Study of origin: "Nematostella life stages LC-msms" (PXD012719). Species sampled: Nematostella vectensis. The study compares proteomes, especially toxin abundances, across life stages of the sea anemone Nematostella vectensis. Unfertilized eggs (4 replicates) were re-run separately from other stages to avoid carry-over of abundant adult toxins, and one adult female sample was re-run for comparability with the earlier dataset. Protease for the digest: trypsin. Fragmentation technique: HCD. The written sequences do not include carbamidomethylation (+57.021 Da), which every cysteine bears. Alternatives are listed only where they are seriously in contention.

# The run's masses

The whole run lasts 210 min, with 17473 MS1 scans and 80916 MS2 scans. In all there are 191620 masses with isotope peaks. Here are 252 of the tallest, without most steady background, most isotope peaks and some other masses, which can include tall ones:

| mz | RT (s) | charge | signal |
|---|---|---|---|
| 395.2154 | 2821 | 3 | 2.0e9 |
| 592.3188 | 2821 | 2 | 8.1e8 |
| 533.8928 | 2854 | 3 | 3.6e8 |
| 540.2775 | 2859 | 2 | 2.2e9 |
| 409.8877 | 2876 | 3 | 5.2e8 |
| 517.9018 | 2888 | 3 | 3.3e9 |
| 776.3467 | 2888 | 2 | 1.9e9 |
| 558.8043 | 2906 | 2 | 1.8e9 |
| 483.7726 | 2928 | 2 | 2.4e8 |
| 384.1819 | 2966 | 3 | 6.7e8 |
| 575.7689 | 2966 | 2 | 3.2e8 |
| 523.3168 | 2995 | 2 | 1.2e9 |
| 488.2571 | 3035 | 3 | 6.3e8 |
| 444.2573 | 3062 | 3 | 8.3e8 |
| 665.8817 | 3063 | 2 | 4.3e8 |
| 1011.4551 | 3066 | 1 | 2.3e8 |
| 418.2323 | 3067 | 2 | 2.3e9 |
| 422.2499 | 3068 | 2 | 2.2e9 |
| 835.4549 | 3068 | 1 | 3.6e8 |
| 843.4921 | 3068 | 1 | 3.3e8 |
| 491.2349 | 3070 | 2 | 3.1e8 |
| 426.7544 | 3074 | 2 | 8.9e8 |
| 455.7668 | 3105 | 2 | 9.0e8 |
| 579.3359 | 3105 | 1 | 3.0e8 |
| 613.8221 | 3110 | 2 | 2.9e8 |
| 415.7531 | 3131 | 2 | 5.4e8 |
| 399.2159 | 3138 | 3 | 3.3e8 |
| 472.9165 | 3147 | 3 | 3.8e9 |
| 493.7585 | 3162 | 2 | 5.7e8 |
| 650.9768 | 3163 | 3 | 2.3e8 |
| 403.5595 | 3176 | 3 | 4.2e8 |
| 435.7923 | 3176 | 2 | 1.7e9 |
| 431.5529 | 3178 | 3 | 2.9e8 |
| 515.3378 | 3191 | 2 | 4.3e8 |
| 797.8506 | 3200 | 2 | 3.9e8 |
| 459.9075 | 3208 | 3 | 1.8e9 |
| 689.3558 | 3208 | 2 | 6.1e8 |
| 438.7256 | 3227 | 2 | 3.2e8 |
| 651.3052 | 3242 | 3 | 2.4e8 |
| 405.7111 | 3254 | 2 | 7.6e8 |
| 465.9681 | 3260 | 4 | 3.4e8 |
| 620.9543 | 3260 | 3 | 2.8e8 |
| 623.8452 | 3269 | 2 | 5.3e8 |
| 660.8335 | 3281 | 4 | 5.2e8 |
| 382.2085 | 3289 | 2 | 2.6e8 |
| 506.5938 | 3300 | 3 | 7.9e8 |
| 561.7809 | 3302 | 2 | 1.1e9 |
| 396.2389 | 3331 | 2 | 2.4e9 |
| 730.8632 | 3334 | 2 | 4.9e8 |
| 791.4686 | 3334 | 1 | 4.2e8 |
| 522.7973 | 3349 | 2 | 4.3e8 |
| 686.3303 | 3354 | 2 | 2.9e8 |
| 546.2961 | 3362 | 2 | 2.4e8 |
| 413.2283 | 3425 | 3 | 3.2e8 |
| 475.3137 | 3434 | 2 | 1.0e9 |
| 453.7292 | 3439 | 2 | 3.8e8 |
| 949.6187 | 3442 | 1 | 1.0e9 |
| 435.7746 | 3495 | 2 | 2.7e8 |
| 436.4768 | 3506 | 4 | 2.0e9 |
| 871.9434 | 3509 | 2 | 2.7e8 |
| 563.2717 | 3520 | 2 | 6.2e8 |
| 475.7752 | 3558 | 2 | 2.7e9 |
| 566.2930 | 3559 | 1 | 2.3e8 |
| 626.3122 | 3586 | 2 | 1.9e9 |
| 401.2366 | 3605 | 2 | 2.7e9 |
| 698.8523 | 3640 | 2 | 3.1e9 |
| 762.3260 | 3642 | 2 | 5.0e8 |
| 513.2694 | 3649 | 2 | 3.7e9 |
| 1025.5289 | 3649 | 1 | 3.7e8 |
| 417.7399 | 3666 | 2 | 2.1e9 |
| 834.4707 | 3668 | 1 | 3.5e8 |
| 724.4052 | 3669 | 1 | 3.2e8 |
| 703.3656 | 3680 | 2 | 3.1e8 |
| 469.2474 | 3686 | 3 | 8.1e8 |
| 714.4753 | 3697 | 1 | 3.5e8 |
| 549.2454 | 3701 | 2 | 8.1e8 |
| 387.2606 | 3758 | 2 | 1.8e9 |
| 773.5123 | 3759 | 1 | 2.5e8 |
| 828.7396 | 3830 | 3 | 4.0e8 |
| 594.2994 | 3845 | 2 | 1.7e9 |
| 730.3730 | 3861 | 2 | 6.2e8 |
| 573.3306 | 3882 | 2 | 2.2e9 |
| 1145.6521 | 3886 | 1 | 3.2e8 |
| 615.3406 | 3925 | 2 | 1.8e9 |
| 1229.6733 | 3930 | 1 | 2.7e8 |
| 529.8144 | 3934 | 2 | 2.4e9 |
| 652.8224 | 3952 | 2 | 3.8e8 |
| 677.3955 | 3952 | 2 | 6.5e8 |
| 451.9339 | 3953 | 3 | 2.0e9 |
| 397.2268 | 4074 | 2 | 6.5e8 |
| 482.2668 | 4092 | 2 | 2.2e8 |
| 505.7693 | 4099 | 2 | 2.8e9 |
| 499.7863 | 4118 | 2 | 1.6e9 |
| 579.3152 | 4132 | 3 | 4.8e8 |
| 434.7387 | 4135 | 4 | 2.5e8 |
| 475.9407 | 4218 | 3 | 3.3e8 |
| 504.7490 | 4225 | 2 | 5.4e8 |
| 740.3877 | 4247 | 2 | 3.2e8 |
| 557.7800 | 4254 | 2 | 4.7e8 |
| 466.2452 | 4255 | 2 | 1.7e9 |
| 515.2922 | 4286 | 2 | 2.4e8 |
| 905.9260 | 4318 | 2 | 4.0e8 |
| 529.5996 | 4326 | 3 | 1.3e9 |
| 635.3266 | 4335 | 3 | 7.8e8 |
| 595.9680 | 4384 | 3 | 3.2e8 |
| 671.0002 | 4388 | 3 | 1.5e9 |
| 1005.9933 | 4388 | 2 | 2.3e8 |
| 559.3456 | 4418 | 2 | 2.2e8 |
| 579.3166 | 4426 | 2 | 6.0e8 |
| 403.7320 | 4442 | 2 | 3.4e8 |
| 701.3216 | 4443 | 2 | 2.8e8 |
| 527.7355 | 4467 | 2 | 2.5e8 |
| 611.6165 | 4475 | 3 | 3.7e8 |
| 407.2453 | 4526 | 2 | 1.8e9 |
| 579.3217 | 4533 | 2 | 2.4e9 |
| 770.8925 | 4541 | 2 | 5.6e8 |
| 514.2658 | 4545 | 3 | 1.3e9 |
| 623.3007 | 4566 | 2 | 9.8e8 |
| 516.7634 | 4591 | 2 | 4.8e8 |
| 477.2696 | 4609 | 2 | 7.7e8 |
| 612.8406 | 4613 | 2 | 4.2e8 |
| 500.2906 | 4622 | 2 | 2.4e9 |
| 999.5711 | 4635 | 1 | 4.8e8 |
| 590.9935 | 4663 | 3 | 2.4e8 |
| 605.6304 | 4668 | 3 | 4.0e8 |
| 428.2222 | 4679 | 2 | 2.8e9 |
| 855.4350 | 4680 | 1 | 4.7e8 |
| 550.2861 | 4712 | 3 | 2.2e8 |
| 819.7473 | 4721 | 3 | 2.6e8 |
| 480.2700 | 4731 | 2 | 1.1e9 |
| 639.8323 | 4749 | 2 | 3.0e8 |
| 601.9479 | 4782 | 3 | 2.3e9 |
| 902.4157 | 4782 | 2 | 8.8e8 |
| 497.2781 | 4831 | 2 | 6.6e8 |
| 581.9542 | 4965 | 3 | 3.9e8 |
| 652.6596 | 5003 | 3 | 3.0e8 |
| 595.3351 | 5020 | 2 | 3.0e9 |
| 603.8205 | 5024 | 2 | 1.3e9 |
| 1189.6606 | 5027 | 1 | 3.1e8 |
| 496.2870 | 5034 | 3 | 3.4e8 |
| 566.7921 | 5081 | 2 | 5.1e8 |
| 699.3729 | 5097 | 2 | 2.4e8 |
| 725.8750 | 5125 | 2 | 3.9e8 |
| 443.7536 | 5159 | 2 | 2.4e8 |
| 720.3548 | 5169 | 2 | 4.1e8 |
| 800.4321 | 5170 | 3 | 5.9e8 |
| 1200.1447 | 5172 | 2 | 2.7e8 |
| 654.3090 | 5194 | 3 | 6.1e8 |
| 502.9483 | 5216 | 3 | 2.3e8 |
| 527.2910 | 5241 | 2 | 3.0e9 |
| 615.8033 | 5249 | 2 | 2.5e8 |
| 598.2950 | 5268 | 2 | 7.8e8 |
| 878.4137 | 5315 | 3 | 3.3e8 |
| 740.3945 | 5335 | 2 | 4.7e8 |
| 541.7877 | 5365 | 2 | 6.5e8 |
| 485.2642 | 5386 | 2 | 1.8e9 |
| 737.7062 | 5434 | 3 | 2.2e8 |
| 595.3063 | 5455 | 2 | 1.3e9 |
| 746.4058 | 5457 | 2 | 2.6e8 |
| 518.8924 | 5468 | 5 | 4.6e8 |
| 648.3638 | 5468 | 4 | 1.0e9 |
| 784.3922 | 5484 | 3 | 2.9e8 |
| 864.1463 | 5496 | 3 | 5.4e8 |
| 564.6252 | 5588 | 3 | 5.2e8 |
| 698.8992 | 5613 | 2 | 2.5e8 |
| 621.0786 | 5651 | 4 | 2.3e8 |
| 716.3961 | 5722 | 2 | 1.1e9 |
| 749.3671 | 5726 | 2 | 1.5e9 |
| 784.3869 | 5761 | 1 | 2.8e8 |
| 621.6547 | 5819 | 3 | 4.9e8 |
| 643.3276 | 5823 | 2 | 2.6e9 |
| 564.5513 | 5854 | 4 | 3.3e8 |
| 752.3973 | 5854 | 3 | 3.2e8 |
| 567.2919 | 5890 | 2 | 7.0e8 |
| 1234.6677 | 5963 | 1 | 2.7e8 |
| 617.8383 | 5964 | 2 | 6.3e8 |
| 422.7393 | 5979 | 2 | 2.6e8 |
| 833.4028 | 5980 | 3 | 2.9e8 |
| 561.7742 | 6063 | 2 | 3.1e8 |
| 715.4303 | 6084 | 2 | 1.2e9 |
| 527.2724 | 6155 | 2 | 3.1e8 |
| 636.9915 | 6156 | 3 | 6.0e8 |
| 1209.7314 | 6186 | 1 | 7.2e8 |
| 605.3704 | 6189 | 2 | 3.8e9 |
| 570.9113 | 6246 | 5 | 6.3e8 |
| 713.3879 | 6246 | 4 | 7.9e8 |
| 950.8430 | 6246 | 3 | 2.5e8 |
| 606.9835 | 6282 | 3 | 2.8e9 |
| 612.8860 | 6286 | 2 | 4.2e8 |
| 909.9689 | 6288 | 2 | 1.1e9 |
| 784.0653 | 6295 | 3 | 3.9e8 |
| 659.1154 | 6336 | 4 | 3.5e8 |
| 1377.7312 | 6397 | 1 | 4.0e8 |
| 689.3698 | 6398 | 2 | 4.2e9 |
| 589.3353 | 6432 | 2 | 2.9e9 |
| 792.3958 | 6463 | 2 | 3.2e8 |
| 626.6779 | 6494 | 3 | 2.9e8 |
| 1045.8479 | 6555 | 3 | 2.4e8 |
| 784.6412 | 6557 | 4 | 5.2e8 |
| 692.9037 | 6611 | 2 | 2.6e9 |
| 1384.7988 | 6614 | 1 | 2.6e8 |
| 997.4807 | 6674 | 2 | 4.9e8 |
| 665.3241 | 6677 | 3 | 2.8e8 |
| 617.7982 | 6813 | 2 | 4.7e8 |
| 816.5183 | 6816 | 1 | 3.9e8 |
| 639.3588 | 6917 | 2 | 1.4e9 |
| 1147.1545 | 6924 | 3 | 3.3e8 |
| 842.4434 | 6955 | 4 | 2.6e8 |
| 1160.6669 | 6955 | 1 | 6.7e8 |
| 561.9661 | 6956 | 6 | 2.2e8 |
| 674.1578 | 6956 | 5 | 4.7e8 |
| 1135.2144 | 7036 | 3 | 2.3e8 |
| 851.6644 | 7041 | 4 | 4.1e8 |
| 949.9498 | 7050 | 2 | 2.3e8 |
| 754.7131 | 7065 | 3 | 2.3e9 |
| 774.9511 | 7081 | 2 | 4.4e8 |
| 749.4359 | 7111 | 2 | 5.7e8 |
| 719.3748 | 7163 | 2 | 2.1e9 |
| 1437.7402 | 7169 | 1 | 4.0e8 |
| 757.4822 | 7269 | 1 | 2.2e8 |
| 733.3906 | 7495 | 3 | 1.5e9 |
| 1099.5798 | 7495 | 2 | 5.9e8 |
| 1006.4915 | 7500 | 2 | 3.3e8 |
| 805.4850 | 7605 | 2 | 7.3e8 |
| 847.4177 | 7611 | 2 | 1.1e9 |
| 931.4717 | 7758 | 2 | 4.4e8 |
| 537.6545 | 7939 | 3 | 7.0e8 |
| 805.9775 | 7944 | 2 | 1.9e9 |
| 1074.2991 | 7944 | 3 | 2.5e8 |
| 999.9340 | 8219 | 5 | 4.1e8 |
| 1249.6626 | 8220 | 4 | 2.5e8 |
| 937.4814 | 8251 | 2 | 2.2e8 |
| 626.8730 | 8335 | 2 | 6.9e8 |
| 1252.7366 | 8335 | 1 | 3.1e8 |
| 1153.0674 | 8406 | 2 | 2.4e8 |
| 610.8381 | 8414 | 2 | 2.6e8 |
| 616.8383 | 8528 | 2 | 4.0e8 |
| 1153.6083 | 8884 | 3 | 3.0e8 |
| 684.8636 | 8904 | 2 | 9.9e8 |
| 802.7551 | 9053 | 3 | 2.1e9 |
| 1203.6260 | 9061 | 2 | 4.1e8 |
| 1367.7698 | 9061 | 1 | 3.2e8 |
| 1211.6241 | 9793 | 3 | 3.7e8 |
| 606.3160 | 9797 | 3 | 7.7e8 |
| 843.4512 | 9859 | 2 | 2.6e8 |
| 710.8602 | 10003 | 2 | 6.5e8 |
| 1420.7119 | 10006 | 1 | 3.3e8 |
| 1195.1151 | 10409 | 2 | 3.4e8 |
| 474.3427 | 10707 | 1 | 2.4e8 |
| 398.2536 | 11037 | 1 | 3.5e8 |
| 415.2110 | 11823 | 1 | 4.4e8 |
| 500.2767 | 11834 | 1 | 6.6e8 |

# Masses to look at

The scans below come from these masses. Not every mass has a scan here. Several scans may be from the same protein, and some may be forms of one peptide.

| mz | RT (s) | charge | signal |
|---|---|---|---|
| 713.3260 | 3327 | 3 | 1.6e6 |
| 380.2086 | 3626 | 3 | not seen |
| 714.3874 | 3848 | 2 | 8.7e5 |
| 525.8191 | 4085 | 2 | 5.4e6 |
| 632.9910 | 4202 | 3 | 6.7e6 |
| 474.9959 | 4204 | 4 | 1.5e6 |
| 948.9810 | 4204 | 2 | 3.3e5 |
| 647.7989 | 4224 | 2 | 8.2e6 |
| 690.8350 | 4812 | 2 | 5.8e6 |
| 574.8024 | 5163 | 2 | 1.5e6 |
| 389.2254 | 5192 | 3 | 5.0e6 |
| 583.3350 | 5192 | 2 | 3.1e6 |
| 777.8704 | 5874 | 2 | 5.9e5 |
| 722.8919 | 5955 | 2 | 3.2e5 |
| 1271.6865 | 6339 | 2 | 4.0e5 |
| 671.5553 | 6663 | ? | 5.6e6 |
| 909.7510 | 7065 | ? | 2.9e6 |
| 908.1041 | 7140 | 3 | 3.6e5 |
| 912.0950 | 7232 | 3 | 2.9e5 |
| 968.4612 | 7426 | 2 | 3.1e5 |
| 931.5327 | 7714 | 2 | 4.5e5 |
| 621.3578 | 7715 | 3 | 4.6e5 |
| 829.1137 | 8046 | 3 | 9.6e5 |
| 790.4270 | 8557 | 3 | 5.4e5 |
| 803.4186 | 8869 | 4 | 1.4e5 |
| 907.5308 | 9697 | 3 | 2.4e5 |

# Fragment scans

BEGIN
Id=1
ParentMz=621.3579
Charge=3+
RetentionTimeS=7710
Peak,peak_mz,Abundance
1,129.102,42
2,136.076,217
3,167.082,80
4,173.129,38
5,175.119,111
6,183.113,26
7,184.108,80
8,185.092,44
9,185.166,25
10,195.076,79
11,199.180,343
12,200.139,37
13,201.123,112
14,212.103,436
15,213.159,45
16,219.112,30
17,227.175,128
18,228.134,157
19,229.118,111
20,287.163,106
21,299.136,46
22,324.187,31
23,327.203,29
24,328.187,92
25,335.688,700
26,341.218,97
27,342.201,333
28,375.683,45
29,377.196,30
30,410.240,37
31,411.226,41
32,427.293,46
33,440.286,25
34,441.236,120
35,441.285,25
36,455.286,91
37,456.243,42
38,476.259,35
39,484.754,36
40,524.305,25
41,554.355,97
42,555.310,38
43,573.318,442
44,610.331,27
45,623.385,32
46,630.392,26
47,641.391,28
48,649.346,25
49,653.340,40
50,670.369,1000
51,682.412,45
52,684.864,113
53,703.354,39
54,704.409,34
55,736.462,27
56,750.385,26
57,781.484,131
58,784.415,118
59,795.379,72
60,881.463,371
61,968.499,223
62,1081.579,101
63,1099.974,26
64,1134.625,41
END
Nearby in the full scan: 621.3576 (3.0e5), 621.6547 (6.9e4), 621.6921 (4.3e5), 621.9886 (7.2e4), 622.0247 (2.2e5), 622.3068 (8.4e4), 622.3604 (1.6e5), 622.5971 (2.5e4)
Putative peptide: LLDLVQVLSPNPPVMAR (0.99)
Fragment annotation: 167.082 int SP-H2O, 173.129 int LS-CO, 175.119 y1, 183.113 int LS-H2O, 184.108 int PN-CO, 185.092 int SP, 185.166 int LV-CO, 199.180 a2, 200.139 int VQ-CO, 201.123 int LS, 212.103 int PN, 213.159 int LV, 227.175 b2, 228.134 int VQ, 229.118 int LD, 287.163 y5^2, 299.136 int SPN, 324.187 b3-H2O, 327.203 int VQV, 328.187 int DLV, 335.688 y6^2, 341.218 int LVQ, 342.201 b3, 377.196 y3, 427.293 a4, 440.286 int LVQV, 441.236 y8^2, 455.286 b4, 456.243 int DLVQ, 476.259 y4, 484.754 y9^2, 554.355 b5, 573.318 y5, 653.340 y6-NH3, 670.369 y6, 682.412 b6, 781.484 b7, 784.415 y7, 881.463 y8, 968.499 y9, 1081.579 y10

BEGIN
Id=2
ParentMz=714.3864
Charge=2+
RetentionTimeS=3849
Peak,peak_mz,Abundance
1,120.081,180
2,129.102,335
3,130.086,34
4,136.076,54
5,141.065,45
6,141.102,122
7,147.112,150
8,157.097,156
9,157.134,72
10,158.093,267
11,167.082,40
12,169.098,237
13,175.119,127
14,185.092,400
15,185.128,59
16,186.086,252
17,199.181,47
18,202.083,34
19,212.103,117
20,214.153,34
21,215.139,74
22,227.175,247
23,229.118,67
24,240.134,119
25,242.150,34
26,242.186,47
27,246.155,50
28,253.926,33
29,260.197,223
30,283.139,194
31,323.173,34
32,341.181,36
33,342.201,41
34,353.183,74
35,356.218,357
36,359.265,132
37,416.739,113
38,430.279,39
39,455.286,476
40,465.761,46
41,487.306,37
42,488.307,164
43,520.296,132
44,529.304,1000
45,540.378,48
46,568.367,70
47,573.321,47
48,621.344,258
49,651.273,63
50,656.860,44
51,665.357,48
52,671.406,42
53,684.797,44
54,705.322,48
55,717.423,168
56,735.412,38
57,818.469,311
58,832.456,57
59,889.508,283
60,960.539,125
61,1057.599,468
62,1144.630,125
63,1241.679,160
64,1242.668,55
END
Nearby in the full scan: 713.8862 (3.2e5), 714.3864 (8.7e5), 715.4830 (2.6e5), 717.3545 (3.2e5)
Putative peptide: NAPSPAATSSLAIAR via the M+1 peak (0.99)
Fragment annotation: 141.102 int AP-CO, 157.097 int PS-CO, 157.134 int LA-CO, 158.093 a2, 167.082 int PS-H2O, 169.098 int AP, 175.119 y1, 185.092 int PS, 185.128 int LA, 186.086 b2, 240.134 int PAA, 246.155 y2, 283.139 b3, 341.181 int PAAT, 353.183 int APSP, 430.279 y4, 520.296 y11-H2O^2, 529.304 y11^2, 621.344 y13^2, 656.860 y14^2, 717.423 y7, 818.469 y8, 889.508 y9, 960.539 y10, 1057.599 y11, 1144.630 y12, 1241.679 y13

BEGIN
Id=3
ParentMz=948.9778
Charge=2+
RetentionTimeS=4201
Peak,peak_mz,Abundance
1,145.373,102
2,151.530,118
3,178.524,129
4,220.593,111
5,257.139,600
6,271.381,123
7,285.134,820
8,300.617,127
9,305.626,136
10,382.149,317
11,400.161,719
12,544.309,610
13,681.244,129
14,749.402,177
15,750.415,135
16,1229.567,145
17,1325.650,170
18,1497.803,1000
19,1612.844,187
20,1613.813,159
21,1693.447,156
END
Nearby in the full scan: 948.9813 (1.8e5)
Putative peptide: HFDPEFVREPVPGSVGK (0.60)
Fragment annotation: 257.139 a2, 285.134 b2, 382.149 b3-H2O, 400.161 b3, 544.309 y6, 749.402 y14^2, 1497.803 y14, 1612.844 y15

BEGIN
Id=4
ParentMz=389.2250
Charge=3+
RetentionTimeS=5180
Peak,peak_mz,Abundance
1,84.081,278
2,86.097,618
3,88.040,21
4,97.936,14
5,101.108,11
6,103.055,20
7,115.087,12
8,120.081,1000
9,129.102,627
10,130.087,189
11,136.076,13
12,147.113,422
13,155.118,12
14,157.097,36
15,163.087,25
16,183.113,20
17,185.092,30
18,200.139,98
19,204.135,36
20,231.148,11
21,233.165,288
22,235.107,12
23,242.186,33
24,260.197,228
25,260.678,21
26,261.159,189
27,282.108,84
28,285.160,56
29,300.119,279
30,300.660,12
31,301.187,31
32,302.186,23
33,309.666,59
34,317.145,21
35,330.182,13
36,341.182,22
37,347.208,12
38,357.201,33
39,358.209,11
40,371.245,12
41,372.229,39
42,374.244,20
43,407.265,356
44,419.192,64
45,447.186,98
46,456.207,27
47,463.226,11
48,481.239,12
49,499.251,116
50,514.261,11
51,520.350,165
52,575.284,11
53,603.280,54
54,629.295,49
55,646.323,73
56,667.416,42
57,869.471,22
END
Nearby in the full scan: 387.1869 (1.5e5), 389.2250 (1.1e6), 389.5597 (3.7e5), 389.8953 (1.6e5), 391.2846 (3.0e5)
Putative peptide: AKPSDFLFLK (0.99)
Fragment annotation: 84.081 imm K-NH3, 86.097 imm L/I, 88.040 imm D, 101.108 imm K, 120.081 imm F, 129.102 y1-H2O, 130.087 y1-NH3, 147.113 y1, 157.097 int PS-CO, 183.113 b2-NH3, 185.092 int PS, 200.139 b2, 204.135 y3^2, 233.165 int FL-CO, 242.186 y2-H2O, 260.197 y2, 260.678 y4^2, 261.159 int FL, 282.108 int PSD-H2O, 300.119 int PSD, 374.244 int LFL, 407.265 y3, 447.186 int PSDF, 481.239 b5-H2O, 499.251 b5, 520.350 y4, 629.295 b6-NH3, 646.323 b6, 667.416 y5, 869.471 y7

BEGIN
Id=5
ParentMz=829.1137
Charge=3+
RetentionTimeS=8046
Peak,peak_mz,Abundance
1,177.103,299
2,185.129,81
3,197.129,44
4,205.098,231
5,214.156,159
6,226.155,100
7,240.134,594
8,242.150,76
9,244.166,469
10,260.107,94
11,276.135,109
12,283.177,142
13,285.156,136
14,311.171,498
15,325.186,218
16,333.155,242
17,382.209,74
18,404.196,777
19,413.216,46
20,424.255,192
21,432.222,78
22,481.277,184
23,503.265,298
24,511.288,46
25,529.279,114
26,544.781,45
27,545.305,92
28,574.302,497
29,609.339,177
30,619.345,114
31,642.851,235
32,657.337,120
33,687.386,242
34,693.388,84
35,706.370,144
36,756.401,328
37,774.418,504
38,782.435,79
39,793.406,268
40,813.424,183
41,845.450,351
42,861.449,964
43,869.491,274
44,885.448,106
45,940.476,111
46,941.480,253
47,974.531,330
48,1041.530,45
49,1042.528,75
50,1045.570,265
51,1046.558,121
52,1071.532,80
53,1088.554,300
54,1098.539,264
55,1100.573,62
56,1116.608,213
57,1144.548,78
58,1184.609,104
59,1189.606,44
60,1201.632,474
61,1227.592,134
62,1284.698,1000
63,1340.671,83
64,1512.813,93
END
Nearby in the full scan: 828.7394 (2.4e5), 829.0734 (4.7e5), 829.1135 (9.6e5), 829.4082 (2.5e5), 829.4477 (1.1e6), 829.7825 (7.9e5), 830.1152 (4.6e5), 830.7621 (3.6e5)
Putative peptide: GFQPVQGVQFIPAAAISSLAVCPK (0.99)
Fragment annotation: 177.103 a2, 185.129 int AI, 197.129 int PV, 205.098 b2, 226.155 y2-H2O, 240.134 int PAA, 244.166 y2, 260.107 int VC, 276.135 int FQ, 285.156 int VQG, 311.171 int PAAA, 325.186 int QPV, 333.155 b3, 382.209 int PVQG, 404.196 y3, 413.216 int QGVQ, 424.255 int PAAAI, 432.222 int GVQF, 481.277 int PVQGV, 503.265 y4, 511.288 int PAAAIS, 529.279 b5, 574.302 y5, 609.339 int PVQGVQ, 642.851 y13^2, 657.337 b6, 687.386 y6, 756.401 y7-H2O, 774.418 y7, 813.424 b8, 861.449 y8, 941.480 b9, 974.531 y9, 1045.570 y10, 1071.532 b10-NH3, 1088.554 b10, 1116.608 y11, 1184.609 b11-NH3, 1201.632 b11, 1284.698 y13

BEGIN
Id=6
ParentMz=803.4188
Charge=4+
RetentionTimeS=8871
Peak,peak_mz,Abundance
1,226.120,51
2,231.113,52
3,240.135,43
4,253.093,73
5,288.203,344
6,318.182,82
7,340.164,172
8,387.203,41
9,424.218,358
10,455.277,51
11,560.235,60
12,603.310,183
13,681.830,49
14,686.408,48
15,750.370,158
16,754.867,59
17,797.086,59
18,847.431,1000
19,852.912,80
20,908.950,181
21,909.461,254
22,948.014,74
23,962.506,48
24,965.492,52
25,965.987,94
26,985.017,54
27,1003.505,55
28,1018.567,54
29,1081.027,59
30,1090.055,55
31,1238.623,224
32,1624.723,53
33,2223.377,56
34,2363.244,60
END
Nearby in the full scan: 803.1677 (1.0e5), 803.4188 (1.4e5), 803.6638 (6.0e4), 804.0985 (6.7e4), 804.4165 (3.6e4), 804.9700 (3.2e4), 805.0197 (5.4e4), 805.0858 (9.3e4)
Putative peptide: LGFLSPHIKEEYECLLFTALPFAEDLR via the M+2 peak (0.90)
Fragment annotation: 288.203 y2, 318.182 b3, 387.203 int CLL, 424.218 y7^2, 560.235 int PFAED, 603.310 y5, 847.431 y7, 908.950 b15^2, 965.492 b16^2, 965.987 b16^2 13C, 1081.027 b18-NH3^2

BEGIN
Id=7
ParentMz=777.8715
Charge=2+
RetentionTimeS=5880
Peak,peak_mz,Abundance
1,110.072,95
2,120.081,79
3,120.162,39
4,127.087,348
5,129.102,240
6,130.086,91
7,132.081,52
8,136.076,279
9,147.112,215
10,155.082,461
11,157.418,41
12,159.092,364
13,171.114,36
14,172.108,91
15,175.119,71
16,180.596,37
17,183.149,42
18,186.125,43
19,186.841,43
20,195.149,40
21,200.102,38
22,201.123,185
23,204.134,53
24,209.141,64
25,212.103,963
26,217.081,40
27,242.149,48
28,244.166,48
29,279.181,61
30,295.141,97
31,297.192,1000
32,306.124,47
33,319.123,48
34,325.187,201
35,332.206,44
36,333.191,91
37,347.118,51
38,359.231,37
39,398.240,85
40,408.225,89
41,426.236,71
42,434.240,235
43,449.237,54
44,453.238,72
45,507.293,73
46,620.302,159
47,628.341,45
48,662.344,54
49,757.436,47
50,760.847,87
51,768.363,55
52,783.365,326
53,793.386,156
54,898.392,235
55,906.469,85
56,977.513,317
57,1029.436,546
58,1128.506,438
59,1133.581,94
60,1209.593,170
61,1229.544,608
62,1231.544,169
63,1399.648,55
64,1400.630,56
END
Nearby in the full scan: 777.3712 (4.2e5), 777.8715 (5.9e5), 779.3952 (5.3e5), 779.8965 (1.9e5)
Putative peptide: GPGLTVMDYGETWK via the M+1 peak (0.99)
Fragment annotation: 127.087 a2, 129.102 y1-H2O, 130.086 y1-NH3, 136.076 imm Y, 147.112 y1, 155.082 b2, 159.092 imm W, 171.114 int GL, 201.123 int TV, 212.103 b3, 297.192 a4, 325.187 b4, 333.191 y2, 398.240 a5, 408.225 b5-H2O, 426.236 b5, 434.240 y3, 507.293 b6-H2O, 620.302 y5, 768.363 precursor-H2O^2, 783.365 y6, 898.392 y7, 1029.436 y8, 1128.506 y9, 1229.544 y10, 1399.648 y12

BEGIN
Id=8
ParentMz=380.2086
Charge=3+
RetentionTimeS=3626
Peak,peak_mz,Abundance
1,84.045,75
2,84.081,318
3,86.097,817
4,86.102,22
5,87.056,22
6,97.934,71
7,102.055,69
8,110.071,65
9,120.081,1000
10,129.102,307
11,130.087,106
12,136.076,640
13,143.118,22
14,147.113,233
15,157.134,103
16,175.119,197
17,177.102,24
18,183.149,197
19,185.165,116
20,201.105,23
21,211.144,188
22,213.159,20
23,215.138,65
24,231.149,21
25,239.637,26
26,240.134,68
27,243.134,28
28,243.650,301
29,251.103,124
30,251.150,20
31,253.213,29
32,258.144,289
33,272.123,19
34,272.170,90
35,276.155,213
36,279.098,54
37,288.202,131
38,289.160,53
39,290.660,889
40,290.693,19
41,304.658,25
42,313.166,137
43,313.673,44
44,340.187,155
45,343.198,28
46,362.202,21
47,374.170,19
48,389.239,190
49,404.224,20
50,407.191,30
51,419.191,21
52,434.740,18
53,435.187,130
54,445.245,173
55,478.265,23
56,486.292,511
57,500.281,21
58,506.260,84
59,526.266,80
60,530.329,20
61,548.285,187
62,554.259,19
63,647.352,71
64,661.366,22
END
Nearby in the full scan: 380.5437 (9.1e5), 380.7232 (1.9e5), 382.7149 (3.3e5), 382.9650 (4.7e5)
Putative peptide: VKDYFPLEK (0.99)
Fragment annotation: 84.045 imm E-H2O, 84.081 imm K-NH3, 86.097 imm L/I, 102.055 imm E, 120.081 imm F, 129.102 y1-H2O, 130.087 y1-NH3, 136.076 imm Y, 147.113 y1, 211.144 b2-NH3, 215.138 int LE-CO, 243.134 int LE, 243.650 y4^2, 251.103 int DY-CO, 258.144 y2-H2O, 276.155 y2, 279.098 int DY, 340.187 int PLE, 343.198 b3, 389.239 y3, 407.191 int KDY, 478.265 a4, 486.292 y4, 506.260 b4, 554.259 int KDYF

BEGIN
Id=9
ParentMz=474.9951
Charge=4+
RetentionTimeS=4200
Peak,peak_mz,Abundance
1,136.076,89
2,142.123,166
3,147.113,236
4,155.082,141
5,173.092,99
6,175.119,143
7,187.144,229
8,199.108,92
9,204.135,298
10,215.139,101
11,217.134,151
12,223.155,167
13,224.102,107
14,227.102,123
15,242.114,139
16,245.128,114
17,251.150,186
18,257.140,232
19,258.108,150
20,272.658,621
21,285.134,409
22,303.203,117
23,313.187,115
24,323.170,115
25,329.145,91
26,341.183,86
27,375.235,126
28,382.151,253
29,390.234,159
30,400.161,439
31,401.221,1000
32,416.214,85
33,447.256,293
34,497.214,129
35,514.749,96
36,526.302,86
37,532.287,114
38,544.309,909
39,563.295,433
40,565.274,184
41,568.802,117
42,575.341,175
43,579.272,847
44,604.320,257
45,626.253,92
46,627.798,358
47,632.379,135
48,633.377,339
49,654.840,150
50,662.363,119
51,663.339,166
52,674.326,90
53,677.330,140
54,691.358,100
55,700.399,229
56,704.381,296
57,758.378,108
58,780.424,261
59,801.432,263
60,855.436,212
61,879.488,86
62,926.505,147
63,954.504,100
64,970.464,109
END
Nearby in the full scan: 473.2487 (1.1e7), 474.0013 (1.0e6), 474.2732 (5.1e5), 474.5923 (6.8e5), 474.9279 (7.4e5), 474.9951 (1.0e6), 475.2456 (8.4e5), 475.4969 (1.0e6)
Putative peptide: HFDPEFVREPVPGSVGK (0.99)
Fragment annotation: 147.113 y1, 155.082 int PG, 199.108 int PE-CO, 204.135 y2, 224.102 int PGS-H2O, 227.102 int PE, 242.114 int PGS, 257.140 a2, 272.658 y6^2, 285.134 b2, 303.203 y3, 313.187 y7-H2O^2, 341.183 int VPGS, 382.151 b3-H2O, 390.234 y4, 400.161 b3, 447.256 y5, 497.214 b4, 514.749 b8^2, 526.302 y6-H2O, 532.287 int EFVR, 544.309 y6, 579.272 b9^2, 626.253 b5, 627.798 b10^2, 677.330 b11^2, 758.378 int PEFVRE

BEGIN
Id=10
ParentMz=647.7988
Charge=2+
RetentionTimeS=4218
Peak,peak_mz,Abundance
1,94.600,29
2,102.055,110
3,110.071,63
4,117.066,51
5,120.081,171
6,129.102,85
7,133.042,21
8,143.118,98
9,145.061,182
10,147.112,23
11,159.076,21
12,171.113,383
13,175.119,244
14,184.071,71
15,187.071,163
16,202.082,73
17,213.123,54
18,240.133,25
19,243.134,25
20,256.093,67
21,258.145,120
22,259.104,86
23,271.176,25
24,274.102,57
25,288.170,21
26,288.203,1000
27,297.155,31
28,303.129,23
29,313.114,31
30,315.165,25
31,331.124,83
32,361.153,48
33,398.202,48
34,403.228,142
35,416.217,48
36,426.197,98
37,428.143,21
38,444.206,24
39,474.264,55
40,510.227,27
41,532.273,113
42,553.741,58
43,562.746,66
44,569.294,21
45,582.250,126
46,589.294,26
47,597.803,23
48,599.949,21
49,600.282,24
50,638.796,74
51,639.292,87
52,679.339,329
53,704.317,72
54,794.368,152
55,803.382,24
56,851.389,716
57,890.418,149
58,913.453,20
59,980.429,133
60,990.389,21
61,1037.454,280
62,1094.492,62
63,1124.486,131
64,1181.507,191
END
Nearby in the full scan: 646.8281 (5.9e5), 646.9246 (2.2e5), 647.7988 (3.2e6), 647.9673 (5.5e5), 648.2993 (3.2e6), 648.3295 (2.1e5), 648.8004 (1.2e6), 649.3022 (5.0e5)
Putative peptide: LGSGEGDFEDIR (0.99)
Fragment annotation: 102.055 imm E, 117.066 int GS-CO, 120.081 imm F, 143.118 a2, 145.061 int GS, 159.076 int GE-CO, 171.113 b2, 175.119 y1, 184.071 int GSG-H2O, 187.071 int GE, 202.082 int GSG, 240.133 b3-H2O, 256.093 int SGE-H2O, 258.145 b3, 271.176 y2-NH3, 274.102 int SGE, 288.203 y2, 297.155 b4-H2O, 315.165 b4, 331.124 int GSGE, 403.228 y3, 416.217 a5, 426.197 y7^2, 444.206 b5, 510.227 y9-H2O^2, 532.273 y4, 553.741 y10-H2O^2, 562.746 y10^2, 582.250 y11-H2O^2, 638.796 precursor-H2O^2, 639.292 precursor-NH3^2, 679.339 y5, 794.368 y6, 851.389 y7, 980.429 y8, 1037.454 y9, 1124.486 y10, 1181.507 y11

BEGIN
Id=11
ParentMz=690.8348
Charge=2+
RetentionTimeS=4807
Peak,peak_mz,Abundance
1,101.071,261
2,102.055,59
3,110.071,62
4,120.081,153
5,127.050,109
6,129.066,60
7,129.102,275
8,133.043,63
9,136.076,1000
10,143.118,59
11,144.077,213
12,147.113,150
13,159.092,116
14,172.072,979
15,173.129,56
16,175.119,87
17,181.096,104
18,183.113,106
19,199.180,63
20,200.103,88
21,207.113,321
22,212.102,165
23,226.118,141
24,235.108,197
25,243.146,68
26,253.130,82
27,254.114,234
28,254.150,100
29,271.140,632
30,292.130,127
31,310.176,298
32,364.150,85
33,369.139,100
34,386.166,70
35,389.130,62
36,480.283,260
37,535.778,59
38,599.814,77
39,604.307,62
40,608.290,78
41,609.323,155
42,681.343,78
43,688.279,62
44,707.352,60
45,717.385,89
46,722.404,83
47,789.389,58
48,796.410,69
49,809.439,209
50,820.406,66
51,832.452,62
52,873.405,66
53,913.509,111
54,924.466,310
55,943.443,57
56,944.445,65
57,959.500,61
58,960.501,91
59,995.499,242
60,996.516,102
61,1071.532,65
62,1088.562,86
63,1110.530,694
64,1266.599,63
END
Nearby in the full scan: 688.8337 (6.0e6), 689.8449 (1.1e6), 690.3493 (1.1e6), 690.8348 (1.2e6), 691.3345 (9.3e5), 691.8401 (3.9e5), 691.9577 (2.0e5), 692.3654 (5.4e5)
Putative peptide: NGVDADSIEGIYK (0.99)
Fragment annotation: 102.055 imm E, 129.102 y1-H2O, 136.076 imm Y, 144.077 a2, 147.113 y1, 172.072 b2, 243.146 a3, 253.130 b3-H2O, 254.114 b3-NH3, 271.140 b3, 310.176 y2, 369.139 b4-NH3, 386.166 b4, 389.130 int DADS, 480.283 y4, 609.323 y5, 722.404 y6, 809.439 y7, 924.466 y8, 995.499 y9, 1110.530 y10

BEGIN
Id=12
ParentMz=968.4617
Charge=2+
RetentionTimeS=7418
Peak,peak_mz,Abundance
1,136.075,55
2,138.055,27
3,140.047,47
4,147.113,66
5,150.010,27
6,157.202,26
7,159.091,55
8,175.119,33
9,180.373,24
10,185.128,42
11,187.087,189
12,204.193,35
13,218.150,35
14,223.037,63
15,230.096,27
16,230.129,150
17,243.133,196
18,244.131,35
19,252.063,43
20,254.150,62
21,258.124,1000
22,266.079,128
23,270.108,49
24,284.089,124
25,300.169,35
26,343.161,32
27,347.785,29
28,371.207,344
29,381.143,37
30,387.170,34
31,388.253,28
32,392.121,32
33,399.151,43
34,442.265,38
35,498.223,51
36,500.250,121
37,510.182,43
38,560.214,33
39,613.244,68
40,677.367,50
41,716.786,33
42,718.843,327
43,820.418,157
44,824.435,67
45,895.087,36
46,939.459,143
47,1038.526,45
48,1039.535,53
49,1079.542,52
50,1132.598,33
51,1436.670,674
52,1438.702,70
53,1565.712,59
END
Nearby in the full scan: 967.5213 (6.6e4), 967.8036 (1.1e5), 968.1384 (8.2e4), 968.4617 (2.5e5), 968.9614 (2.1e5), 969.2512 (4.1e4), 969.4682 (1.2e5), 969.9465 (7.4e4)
Putative peptide: AWLEPGDEVDFSMAGLAK (0.99)
Fragment annotation: 147.113 y1, 159.091 imm W, 185.128 int LA, 218.150 y2, 230.129 a2, 243.133 int LE, 258.124 b2, 270.108 int PGD, 300.169 int WL, 371.207 b3, 388.253 y4, 399.151 int EPGD, 442.265 y5-NH3, 498.223 int PGDEV, 500.250 b4, 613.244 int PGDEVD, 677.367 y7, 718.843 y14^2, 824.435 y8, 939.459 y9, 1038.526 y10, 1039.535 y10 13C, 1436.670 y14, 1565.712 y15

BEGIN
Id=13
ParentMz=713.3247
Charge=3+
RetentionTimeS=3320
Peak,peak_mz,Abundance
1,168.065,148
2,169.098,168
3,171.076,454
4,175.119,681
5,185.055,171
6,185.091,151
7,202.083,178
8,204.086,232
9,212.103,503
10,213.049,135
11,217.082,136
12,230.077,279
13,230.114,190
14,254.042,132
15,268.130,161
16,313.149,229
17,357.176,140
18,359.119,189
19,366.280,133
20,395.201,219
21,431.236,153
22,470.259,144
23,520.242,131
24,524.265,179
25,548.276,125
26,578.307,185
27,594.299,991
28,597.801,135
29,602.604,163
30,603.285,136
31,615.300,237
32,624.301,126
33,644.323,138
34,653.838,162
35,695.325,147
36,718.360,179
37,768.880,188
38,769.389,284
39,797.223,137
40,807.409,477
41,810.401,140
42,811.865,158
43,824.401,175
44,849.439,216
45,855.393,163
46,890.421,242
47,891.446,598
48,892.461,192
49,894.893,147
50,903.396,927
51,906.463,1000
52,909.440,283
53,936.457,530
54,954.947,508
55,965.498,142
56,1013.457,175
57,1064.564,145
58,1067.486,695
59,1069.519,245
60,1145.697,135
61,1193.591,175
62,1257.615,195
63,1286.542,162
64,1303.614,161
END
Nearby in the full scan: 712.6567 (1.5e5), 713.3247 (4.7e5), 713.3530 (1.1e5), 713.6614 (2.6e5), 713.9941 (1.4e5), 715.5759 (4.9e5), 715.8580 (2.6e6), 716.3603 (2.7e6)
Putative peptide: NDEDQTEIEKENVAQGYR (0.99)
Fragment annotation: 175.119 y1, 202.083 a2, 213.049 b2-NH3, 230.077 b2, 359.119 b3, 395.201 y3, 524.265 y9-NH3^2, 594.299 y5, 653.838 y11^2, 718.360 y12^2, 768.880 y13^2, 769.389 y13^2 13C, 807.409 y7, 824.401 y14-NH3^2, 890.421 y15^2, 936.457 y8, 954.947 y16^2, 1193.591 y10
Another precursor seems to contribute: APSTYGGGLSVSSSR, charge 2, m/z 713.35; its peaks: 169.098 b2, 357.176 b4, 520.242 b5, 849.439 y9, 906.463 y10, 1069.519 y11

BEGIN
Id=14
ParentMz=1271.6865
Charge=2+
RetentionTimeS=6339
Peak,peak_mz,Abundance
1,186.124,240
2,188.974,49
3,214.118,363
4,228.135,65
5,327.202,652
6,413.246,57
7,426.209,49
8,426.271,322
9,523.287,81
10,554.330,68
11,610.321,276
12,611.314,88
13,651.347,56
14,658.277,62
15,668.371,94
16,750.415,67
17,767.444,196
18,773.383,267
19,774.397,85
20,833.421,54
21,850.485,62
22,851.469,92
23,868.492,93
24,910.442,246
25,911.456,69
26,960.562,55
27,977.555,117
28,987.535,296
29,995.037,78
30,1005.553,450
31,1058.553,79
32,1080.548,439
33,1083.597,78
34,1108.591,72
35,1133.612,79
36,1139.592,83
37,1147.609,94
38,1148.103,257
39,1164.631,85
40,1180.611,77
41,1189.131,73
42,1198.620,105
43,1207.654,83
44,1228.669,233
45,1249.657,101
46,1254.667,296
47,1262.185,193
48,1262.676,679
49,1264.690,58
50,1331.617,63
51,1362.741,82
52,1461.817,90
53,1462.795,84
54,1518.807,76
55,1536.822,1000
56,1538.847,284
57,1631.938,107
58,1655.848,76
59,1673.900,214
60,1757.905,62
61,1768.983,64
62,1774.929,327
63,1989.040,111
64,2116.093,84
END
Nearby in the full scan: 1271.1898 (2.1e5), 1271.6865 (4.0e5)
Putative peptide: NVLVQNVTHPFLVGLHYSFQTK via the M+1 peak (0.99)
Fragment annotation: 186.124 a2, 214.118 b2, 228.135 int VQ, 327.202 b3, 426.271 b4, 523.287 y4, 554.330 b5, 610.321 y5, 651.347 b6-NH3, 668.371 b6, 750.415 b7-NH3, 767.444 b7, 773.383 y6, 850.485 b8-H2O, 851.469 b8-NH3, 868.492 b8, 910.442 y7, 977.555 a9, 987.535 b9-H2O, 1005.553 b9, 1058.553 y18^2, 1080.548 y9, 1147.609 b20^2, 1148.103 b20^2 13C, 1164.631 y20^2, 1189.131 b21-H2O^2, 1249.657 b11, 1262.185 precursor-H2O^2, 1262.676 precursor-NH3^2, 1362.741 b12, 1461.817 b13, 1518.807 y13-H2O, 1536.822 y13, 1631.938 b15, 1655.848 y14-H2O, 1673.900 y14, 1757.905 y15-NH3, 1768.983 b16, 1774.929 y15, 2116.093 y18

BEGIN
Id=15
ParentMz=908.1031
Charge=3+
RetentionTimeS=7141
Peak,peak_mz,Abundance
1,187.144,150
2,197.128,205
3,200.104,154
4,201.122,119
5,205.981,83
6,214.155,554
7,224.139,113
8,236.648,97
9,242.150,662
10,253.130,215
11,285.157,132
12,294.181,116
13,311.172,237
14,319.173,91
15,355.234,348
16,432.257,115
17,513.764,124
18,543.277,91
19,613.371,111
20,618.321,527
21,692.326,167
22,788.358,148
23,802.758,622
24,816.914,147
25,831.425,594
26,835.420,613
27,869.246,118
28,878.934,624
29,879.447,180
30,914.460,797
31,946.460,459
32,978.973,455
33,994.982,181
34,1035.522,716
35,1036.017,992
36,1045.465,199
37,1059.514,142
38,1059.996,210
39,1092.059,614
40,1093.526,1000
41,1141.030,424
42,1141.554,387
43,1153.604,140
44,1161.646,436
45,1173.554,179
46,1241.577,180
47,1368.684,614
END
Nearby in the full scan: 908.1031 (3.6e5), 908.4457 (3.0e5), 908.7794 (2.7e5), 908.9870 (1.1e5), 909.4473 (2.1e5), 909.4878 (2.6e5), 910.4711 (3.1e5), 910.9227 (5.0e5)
Putative peptide: AQALDRDGNLVDDFVFDGGVGEIGSR (0.90)
Fragment annotation: 200.104 b2, 253.130 b3-H2O, 285.157 int GNL, 319.173 y3, 432.257 y4, 618.321 y6, 692.326 b13^2, 831.425 y9, 946.460 y10, 1093.526 y11, 1153.604 b11

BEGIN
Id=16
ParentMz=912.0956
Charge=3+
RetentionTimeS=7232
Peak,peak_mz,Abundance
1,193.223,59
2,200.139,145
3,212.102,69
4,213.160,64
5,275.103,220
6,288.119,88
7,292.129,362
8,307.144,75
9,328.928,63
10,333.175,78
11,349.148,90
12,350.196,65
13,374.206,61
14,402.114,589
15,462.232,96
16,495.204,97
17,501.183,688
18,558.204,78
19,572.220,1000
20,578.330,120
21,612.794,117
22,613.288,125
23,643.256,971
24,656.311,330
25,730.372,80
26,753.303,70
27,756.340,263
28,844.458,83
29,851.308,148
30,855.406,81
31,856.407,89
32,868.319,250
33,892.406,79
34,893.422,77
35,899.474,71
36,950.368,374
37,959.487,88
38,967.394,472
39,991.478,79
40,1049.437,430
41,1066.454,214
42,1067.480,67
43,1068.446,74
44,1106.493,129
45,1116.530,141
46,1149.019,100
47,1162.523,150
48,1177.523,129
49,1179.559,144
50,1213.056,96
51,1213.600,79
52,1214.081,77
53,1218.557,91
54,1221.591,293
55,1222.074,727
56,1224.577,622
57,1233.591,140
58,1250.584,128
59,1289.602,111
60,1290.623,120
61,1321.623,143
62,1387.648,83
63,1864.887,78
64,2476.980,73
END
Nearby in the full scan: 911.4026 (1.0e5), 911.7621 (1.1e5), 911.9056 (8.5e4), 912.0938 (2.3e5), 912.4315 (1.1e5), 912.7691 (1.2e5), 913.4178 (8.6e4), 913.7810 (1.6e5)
Putative peptide: YQPNGPLVN[Deamidated]SEFYPGWLDHWGEK (0.40) / YQPN[Deamidated]GPLVNSEFYPGWLDHWGEK (0.30) / YQPNGPLVNSEFYPGWLDHWGEK via the M+1 peak (0.15)
Deamidation and a 13C precursor both add about 1 Da.
Fragment annotation for the first candidate: 275.103 b2-NH3, 292.129 b2, 333.175 y3, 578.330 int PNGPLV, 612.794 y10^2, 656.311 y5, 1116.530 y19^2, 1213.056 y21-H2O^2, 1222.074 y21^2, 1224.577 y10, 1387.648 y11

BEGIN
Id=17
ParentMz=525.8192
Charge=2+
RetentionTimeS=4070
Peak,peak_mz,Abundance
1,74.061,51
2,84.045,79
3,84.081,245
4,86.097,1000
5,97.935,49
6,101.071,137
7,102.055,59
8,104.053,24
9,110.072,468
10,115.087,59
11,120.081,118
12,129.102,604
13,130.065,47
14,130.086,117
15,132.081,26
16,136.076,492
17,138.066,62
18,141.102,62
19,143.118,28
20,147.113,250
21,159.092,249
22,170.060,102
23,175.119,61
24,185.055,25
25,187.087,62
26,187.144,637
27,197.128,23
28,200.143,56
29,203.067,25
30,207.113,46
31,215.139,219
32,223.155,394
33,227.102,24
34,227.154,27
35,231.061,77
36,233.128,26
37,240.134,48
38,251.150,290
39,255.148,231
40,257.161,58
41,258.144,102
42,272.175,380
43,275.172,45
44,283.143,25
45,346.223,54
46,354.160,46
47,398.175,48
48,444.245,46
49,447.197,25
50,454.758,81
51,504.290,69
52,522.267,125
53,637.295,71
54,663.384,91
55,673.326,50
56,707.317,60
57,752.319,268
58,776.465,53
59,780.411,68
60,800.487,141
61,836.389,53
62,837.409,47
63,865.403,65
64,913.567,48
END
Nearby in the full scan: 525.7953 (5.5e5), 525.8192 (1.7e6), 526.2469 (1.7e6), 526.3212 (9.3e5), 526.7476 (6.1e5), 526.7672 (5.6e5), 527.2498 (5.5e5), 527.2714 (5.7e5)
Putative peptide: HILEGLLQK (0.99)
Fragment annotation: 84.045 imm E-H2O, 84.081 imm K-NH3, 86.097 imm L/I, 101.071 imm Q, 102.055 imm E, 110.072 imm H, 129.102 y1-H2O, 130.086 y1-NH3, 147.113 y1, 223.155 a2, 251.150 b2, 257.161 y2-H2O, 258.144 y2-NH3, 275.172 y2, 346.223 b3-H2O, 663.384 b6, 776.465 b7, 800.487 y7, 913.567 y8

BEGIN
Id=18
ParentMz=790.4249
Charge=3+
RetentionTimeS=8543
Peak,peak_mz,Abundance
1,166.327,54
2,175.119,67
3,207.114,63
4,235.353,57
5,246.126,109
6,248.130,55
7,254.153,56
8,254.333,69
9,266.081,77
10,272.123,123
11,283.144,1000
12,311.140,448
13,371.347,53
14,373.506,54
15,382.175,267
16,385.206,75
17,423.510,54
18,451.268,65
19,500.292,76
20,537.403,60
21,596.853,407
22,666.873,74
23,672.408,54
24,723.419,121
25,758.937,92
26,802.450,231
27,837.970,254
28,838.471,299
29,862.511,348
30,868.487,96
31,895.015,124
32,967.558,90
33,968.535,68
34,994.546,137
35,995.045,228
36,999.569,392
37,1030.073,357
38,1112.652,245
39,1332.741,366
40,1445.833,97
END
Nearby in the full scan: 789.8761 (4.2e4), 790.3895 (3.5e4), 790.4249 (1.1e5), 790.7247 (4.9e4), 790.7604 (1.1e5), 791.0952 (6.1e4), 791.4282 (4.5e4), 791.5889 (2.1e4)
Putative peptide: FYAAEIASAIGYLHGLQIIYR (0.99)
Fragment annotation: 175.119 y1, 272.123 int AAE, 283.144 a2, 311.140 b2, 382.175 b3, 385.206 int AAEI, 451.268 y3, 500.292 y8^2, 666.873 y11^2, 723.419 y12^2, 758.937 y13^2, 802.450 y14^2, 837.970 y15^2, 838.471 y15^2 13C, 862.511 y7, 994.546 y18^2, 995.045 y18^2 13C, 999.569 y8, 1030.073 y19^2, 1112.652 y9, 1332.741 y11, 1445.833 y12

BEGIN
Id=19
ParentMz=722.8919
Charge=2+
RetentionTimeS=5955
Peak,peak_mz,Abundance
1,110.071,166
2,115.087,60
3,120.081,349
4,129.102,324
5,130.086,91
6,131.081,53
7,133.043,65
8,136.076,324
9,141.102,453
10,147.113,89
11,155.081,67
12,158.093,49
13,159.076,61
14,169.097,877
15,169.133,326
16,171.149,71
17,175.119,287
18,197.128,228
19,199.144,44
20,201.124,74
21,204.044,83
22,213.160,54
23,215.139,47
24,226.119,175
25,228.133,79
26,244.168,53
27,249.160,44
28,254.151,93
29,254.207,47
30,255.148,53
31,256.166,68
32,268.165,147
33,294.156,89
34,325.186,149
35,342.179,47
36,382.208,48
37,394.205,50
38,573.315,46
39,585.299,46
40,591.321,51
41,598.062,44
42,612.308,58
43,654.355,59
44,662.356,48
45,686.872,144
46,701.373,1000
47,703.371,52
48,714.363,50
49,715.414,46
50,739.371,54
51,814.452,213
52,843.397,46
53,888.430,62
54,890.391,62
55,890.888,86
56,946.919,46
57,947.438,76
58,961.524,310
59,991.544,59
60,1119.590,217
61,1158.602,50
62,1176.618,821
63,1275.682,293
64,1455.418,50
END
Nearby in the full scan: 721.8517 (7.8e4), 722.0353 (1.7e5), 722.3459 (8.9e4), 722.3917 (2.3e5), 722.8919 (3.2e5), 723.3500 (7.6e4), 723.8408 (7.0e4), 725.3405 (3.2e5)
Putative peptide: APVGGTFLPFGAGPR via the M+1 peak (0.99)
Fragment annotation: 120.081 imm F, 131.081 int GT-CO, 141.102 a2, 155.081 int GP, 158.093 y1-NH3, 159.076 int GT, 169.097 b2, 169.133 int PV-CO, 175.119 y1, 197.128 int PV, 226.119 int AGP, 254.151 int PVG, 255.148 y2-NH3, 268.165 b3, 325.186 b4, 382.208 b5, 612.308 b7-H2O, 686.872 y14^2, 701.373 y7, 814.452 y8, 961.524 y9, 1119.590 y11, 1158.602 y12-H2O, 1176.618 y12, 1275.682 y13

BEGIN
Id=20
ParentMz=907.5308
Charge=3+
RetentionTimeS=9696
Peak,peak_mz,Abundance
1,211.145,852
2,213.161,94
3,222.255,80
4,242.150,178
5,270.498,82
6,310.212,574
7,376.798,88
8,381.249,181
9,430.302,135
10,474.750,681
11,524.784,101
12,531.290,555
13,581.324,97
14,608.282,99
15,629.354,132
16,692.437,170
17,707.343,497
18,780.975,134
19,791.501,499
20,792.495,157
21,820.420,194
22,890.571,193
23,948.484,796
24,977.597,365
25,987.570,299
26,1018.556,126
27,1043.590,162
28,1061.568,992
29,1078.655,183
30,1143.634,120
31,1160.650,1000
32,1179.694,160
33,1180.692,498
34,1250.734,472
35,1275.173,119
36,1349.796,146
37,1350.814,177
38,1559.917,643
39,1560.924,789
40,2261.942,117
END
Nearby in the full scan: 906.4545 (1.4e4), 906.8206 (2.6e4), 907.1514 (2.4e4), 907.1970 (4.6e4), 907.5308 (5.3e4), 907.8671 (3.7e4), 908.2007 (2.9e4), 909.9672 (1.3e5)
Putative peptide: LDHNQVLQLVPLVATTSVVVYALVK via the M+1 peak (0.99)
Fragment annotation: 211.145 int PL, 213.161 int VL, 242.150 int LQ, 310.212 int LVP, 381.249 int PLVA, 430.302 y4, 474.750 b8^2, 531.290 b9^2, 608.282 b5, 629.354 b11^2, 692.437 y6, 707.343 b6, 791.501 y7, 820.420 b7, 890.571 y8, 948.484 b8, 977.597 y9, 1061.568 b9, 1078.655 y10, 1143.634 b10-NH3, 1160.650 b10, 1179.694 y11, 1180.692 y11 13C, 1250.734 y12, 1349.796 y13, 1559.917 y15, 1560.924 y15 13C

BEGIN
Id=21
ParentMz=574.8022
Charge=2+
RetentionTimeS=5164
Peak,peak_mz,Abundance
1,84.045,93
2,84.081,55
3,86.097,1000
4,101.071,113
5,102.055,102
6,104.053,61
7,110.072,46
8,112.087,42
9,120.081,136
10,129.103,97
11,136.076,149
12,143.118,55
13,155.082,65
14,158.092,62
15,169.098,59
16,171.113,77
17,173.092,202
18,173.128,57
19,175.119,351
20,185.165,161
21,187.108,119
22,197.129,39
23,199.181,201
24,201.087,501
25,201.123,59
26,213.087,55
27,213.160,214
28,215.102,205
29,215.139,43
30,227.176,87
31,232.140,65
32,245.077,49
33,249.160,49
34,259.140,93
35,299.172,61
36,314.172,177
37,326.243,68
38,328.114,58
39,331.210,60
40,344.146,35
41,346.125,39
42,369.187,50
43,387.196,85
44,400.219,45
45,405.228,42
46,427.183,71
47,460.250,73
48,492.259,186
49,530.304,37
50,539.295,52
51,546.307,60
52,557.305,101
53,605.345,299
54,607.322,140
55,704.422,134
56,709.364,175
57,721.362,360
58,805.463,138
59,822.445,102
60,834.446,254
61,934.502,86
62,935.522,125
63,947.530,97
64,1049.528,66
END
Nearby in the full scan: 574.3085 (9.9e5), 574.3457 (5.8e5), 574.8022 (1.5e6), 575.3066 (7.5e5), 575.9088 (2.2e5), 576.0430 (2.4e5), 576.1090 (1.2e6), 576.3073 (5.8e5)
Putative peptide: VDETVLSMVR (0.99)
Fragment annotation: 84.045 imm E-H2O, 86.097 imm L/I, 102.055 imm E, 104.053 imm M, 112.087 imm R-NH3, 158.092 y1-NH3, 175.119 y1, 187.108 a2, 215.102 b2, 328.114 int DET-H2O, 344.146 b3, 346.125 int DET, 405.228 y3, 427.183 b4-H2O, 492.259 y4, 605.345 y5, 704.422 y6, 805.463 y7, 934.502 y8, 1049.528 y9

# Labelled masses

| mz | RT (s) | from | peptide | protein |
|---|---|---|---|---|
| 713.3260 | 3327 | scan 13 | NDEDQTEIEKENVAQGYR | Ku domain-containing protein (A7SI21) |
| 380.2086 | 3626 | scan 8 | VKDYFPLEK | Ku domain-containing protein (A7SI21) |
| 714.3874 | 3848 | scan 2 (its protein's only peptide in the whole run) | NAPSPAATSSLAIAR via the M+1 peak | v1g172254 (rests on one peptide) |
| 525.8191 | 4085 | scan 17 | HILEGLLQK | Uncharacterized protein (A7SEW2) |
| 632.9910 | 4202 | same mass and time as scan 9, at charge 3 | HFDPEFVREPVPGSVGK | Uncharacterized protein (A7SEW2) |
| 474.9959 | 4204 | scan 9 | HFDPEFVREPVPGSVGK | Uncharacterized protein (A7SEW2) |
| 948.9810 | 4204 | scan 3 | HFDPEFVREPVPGSVGK (uncertain) | Uncharacterized protein (A7SEW2), if the peptide is right |
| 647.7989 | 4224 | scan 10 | LGSGEGDFEDIR | Uncharacterized protein (A7SEW2) |
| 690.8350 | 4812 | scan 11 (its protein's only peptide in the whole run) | NGVDADSIEGIYK | Large ribosomal subunit protein uL18 (A7RMX8) (rests on one peptide) |
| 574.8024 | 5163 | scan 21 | VDETVLSMVR | Lethal giant larvae homologue 2 domain-containing protein (A7RKR7) |
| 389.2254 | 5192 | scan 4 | AKPSDFLFLK | Uncharacterized protein (A7SEW2) |
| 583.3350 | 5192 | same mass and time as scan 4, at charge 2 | AKPSDFLFLK | Uncharacterized protein (A7SEW2) |
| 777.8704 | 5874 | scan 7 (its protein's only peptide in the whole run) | GPGLTVMDYGETWK via the M+1 peak | Cytochrome P450 (A7RK94) (rests on one peptide) |
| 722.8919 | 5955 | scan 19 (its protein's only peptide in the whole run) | APVGGTFLPFGAGPR via the M+1 peak | Cytochrome P450 (A7RK94) (rests on one peptide) |
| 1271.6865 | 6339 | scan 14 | NVLVQNVTHPFLVGLHYSFQTK via the M+1 peak | Uncharacterized protein (A7SEW2) |
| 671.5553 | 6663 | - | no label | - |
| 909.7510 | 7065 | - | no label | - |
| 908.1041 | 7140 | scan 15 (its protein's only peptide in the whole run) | AQALDRDGNLVDDFVFDGGVGEIGSR | v1g172254 (rests on one peptide) |
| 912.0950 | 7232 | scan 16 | YQPNGPLVN[Deamidated]SEFYPGWLDHWGEK (uncertain) | Beta-galactosidase (A7RQV8) |
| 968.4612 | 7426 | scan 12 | AWLEPGDEVDFSMAGLAK | Ku domain-containing protein (A7SI21) |
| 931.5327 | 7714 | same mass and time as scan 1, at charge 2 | LLDLVQVLSPNPPVMAR | Beta-galactosidase (A7RQV8) |
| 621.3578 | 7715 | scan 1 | LLDLVQVLSPNPPVMAR | Beta-galactosidase (A7RQV8) |
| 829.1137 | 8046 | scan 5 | GFQPVQGVQFIPAAAISSLAVCPK | Lethal giant larvae homologue 2 domain-containing protein (A7RKR7) |
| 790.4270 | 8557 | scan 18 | FYAAEIASAIGYLHGLQIIYR | Uncharacterized protein (A7SEW2) |
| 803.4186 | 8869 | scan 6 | LGFLSPHIKEEYECLLFTALPFAEDLR via the M+2 peak | Ku domain-containing protein (A7SI21) |
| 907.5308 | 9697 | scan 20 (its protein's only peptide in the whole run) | LDHNQVLQLVPLVATTSVVVYALVK via the M+1 peak | Iron-binding zinc finger CDGSH type domain-containing protein (A7T1B0) (rests on one peptide) |

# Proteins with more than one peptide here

- Scans 1 and 16: 2 peptides of Beta-galactosidase (NEMVEDRAFT_v1g161675, A7RQV8). These scans cover residues 254-276 and 381-397 of its 675 residues.
- Scans 2 and 15: 2 peptides of L-2-hydroxyglutarate dehydrogenase, mitochondrial (v1g172254, A7SMW7). These scans cover residues 399-424 and 430-444 of its 456 residues.
- Scans 4, 9, 10, 14, 17 and 18: 6 peptides of Uncharacterized protein (NEMVEDRAFT_v1g115630, A7SEW2). These scans cover residues 69-78, 124-145, 177-197, 302-310, 316-327 and 361-377 of its 410 residues. Scan 3 may belong here too.
- Scans 5 and 21: 2 peptides of Lethal giant larvae homologue 2 domain-containing protein (NEMVEDRAFT_v1g85009, A7RKR7). These scans cover residues 574-597 and 701-710 of its 920 residues.
- Scans 6, 8, 12 and 13: 4 peptides of Ku domain-containing protein (NEMVEDRAFT_v1g245417, A7SI21). These scans cover residues 98-115, 204-230, 334-342 and 373-390 of its 483 residues.
- Scans 7 and 19: 2 peptides of Cytochrome P450 (NEMVEDRAFT_v1g238893, A7RK94). These scans cover residues 107-120 and 423-437 of its 493 residues.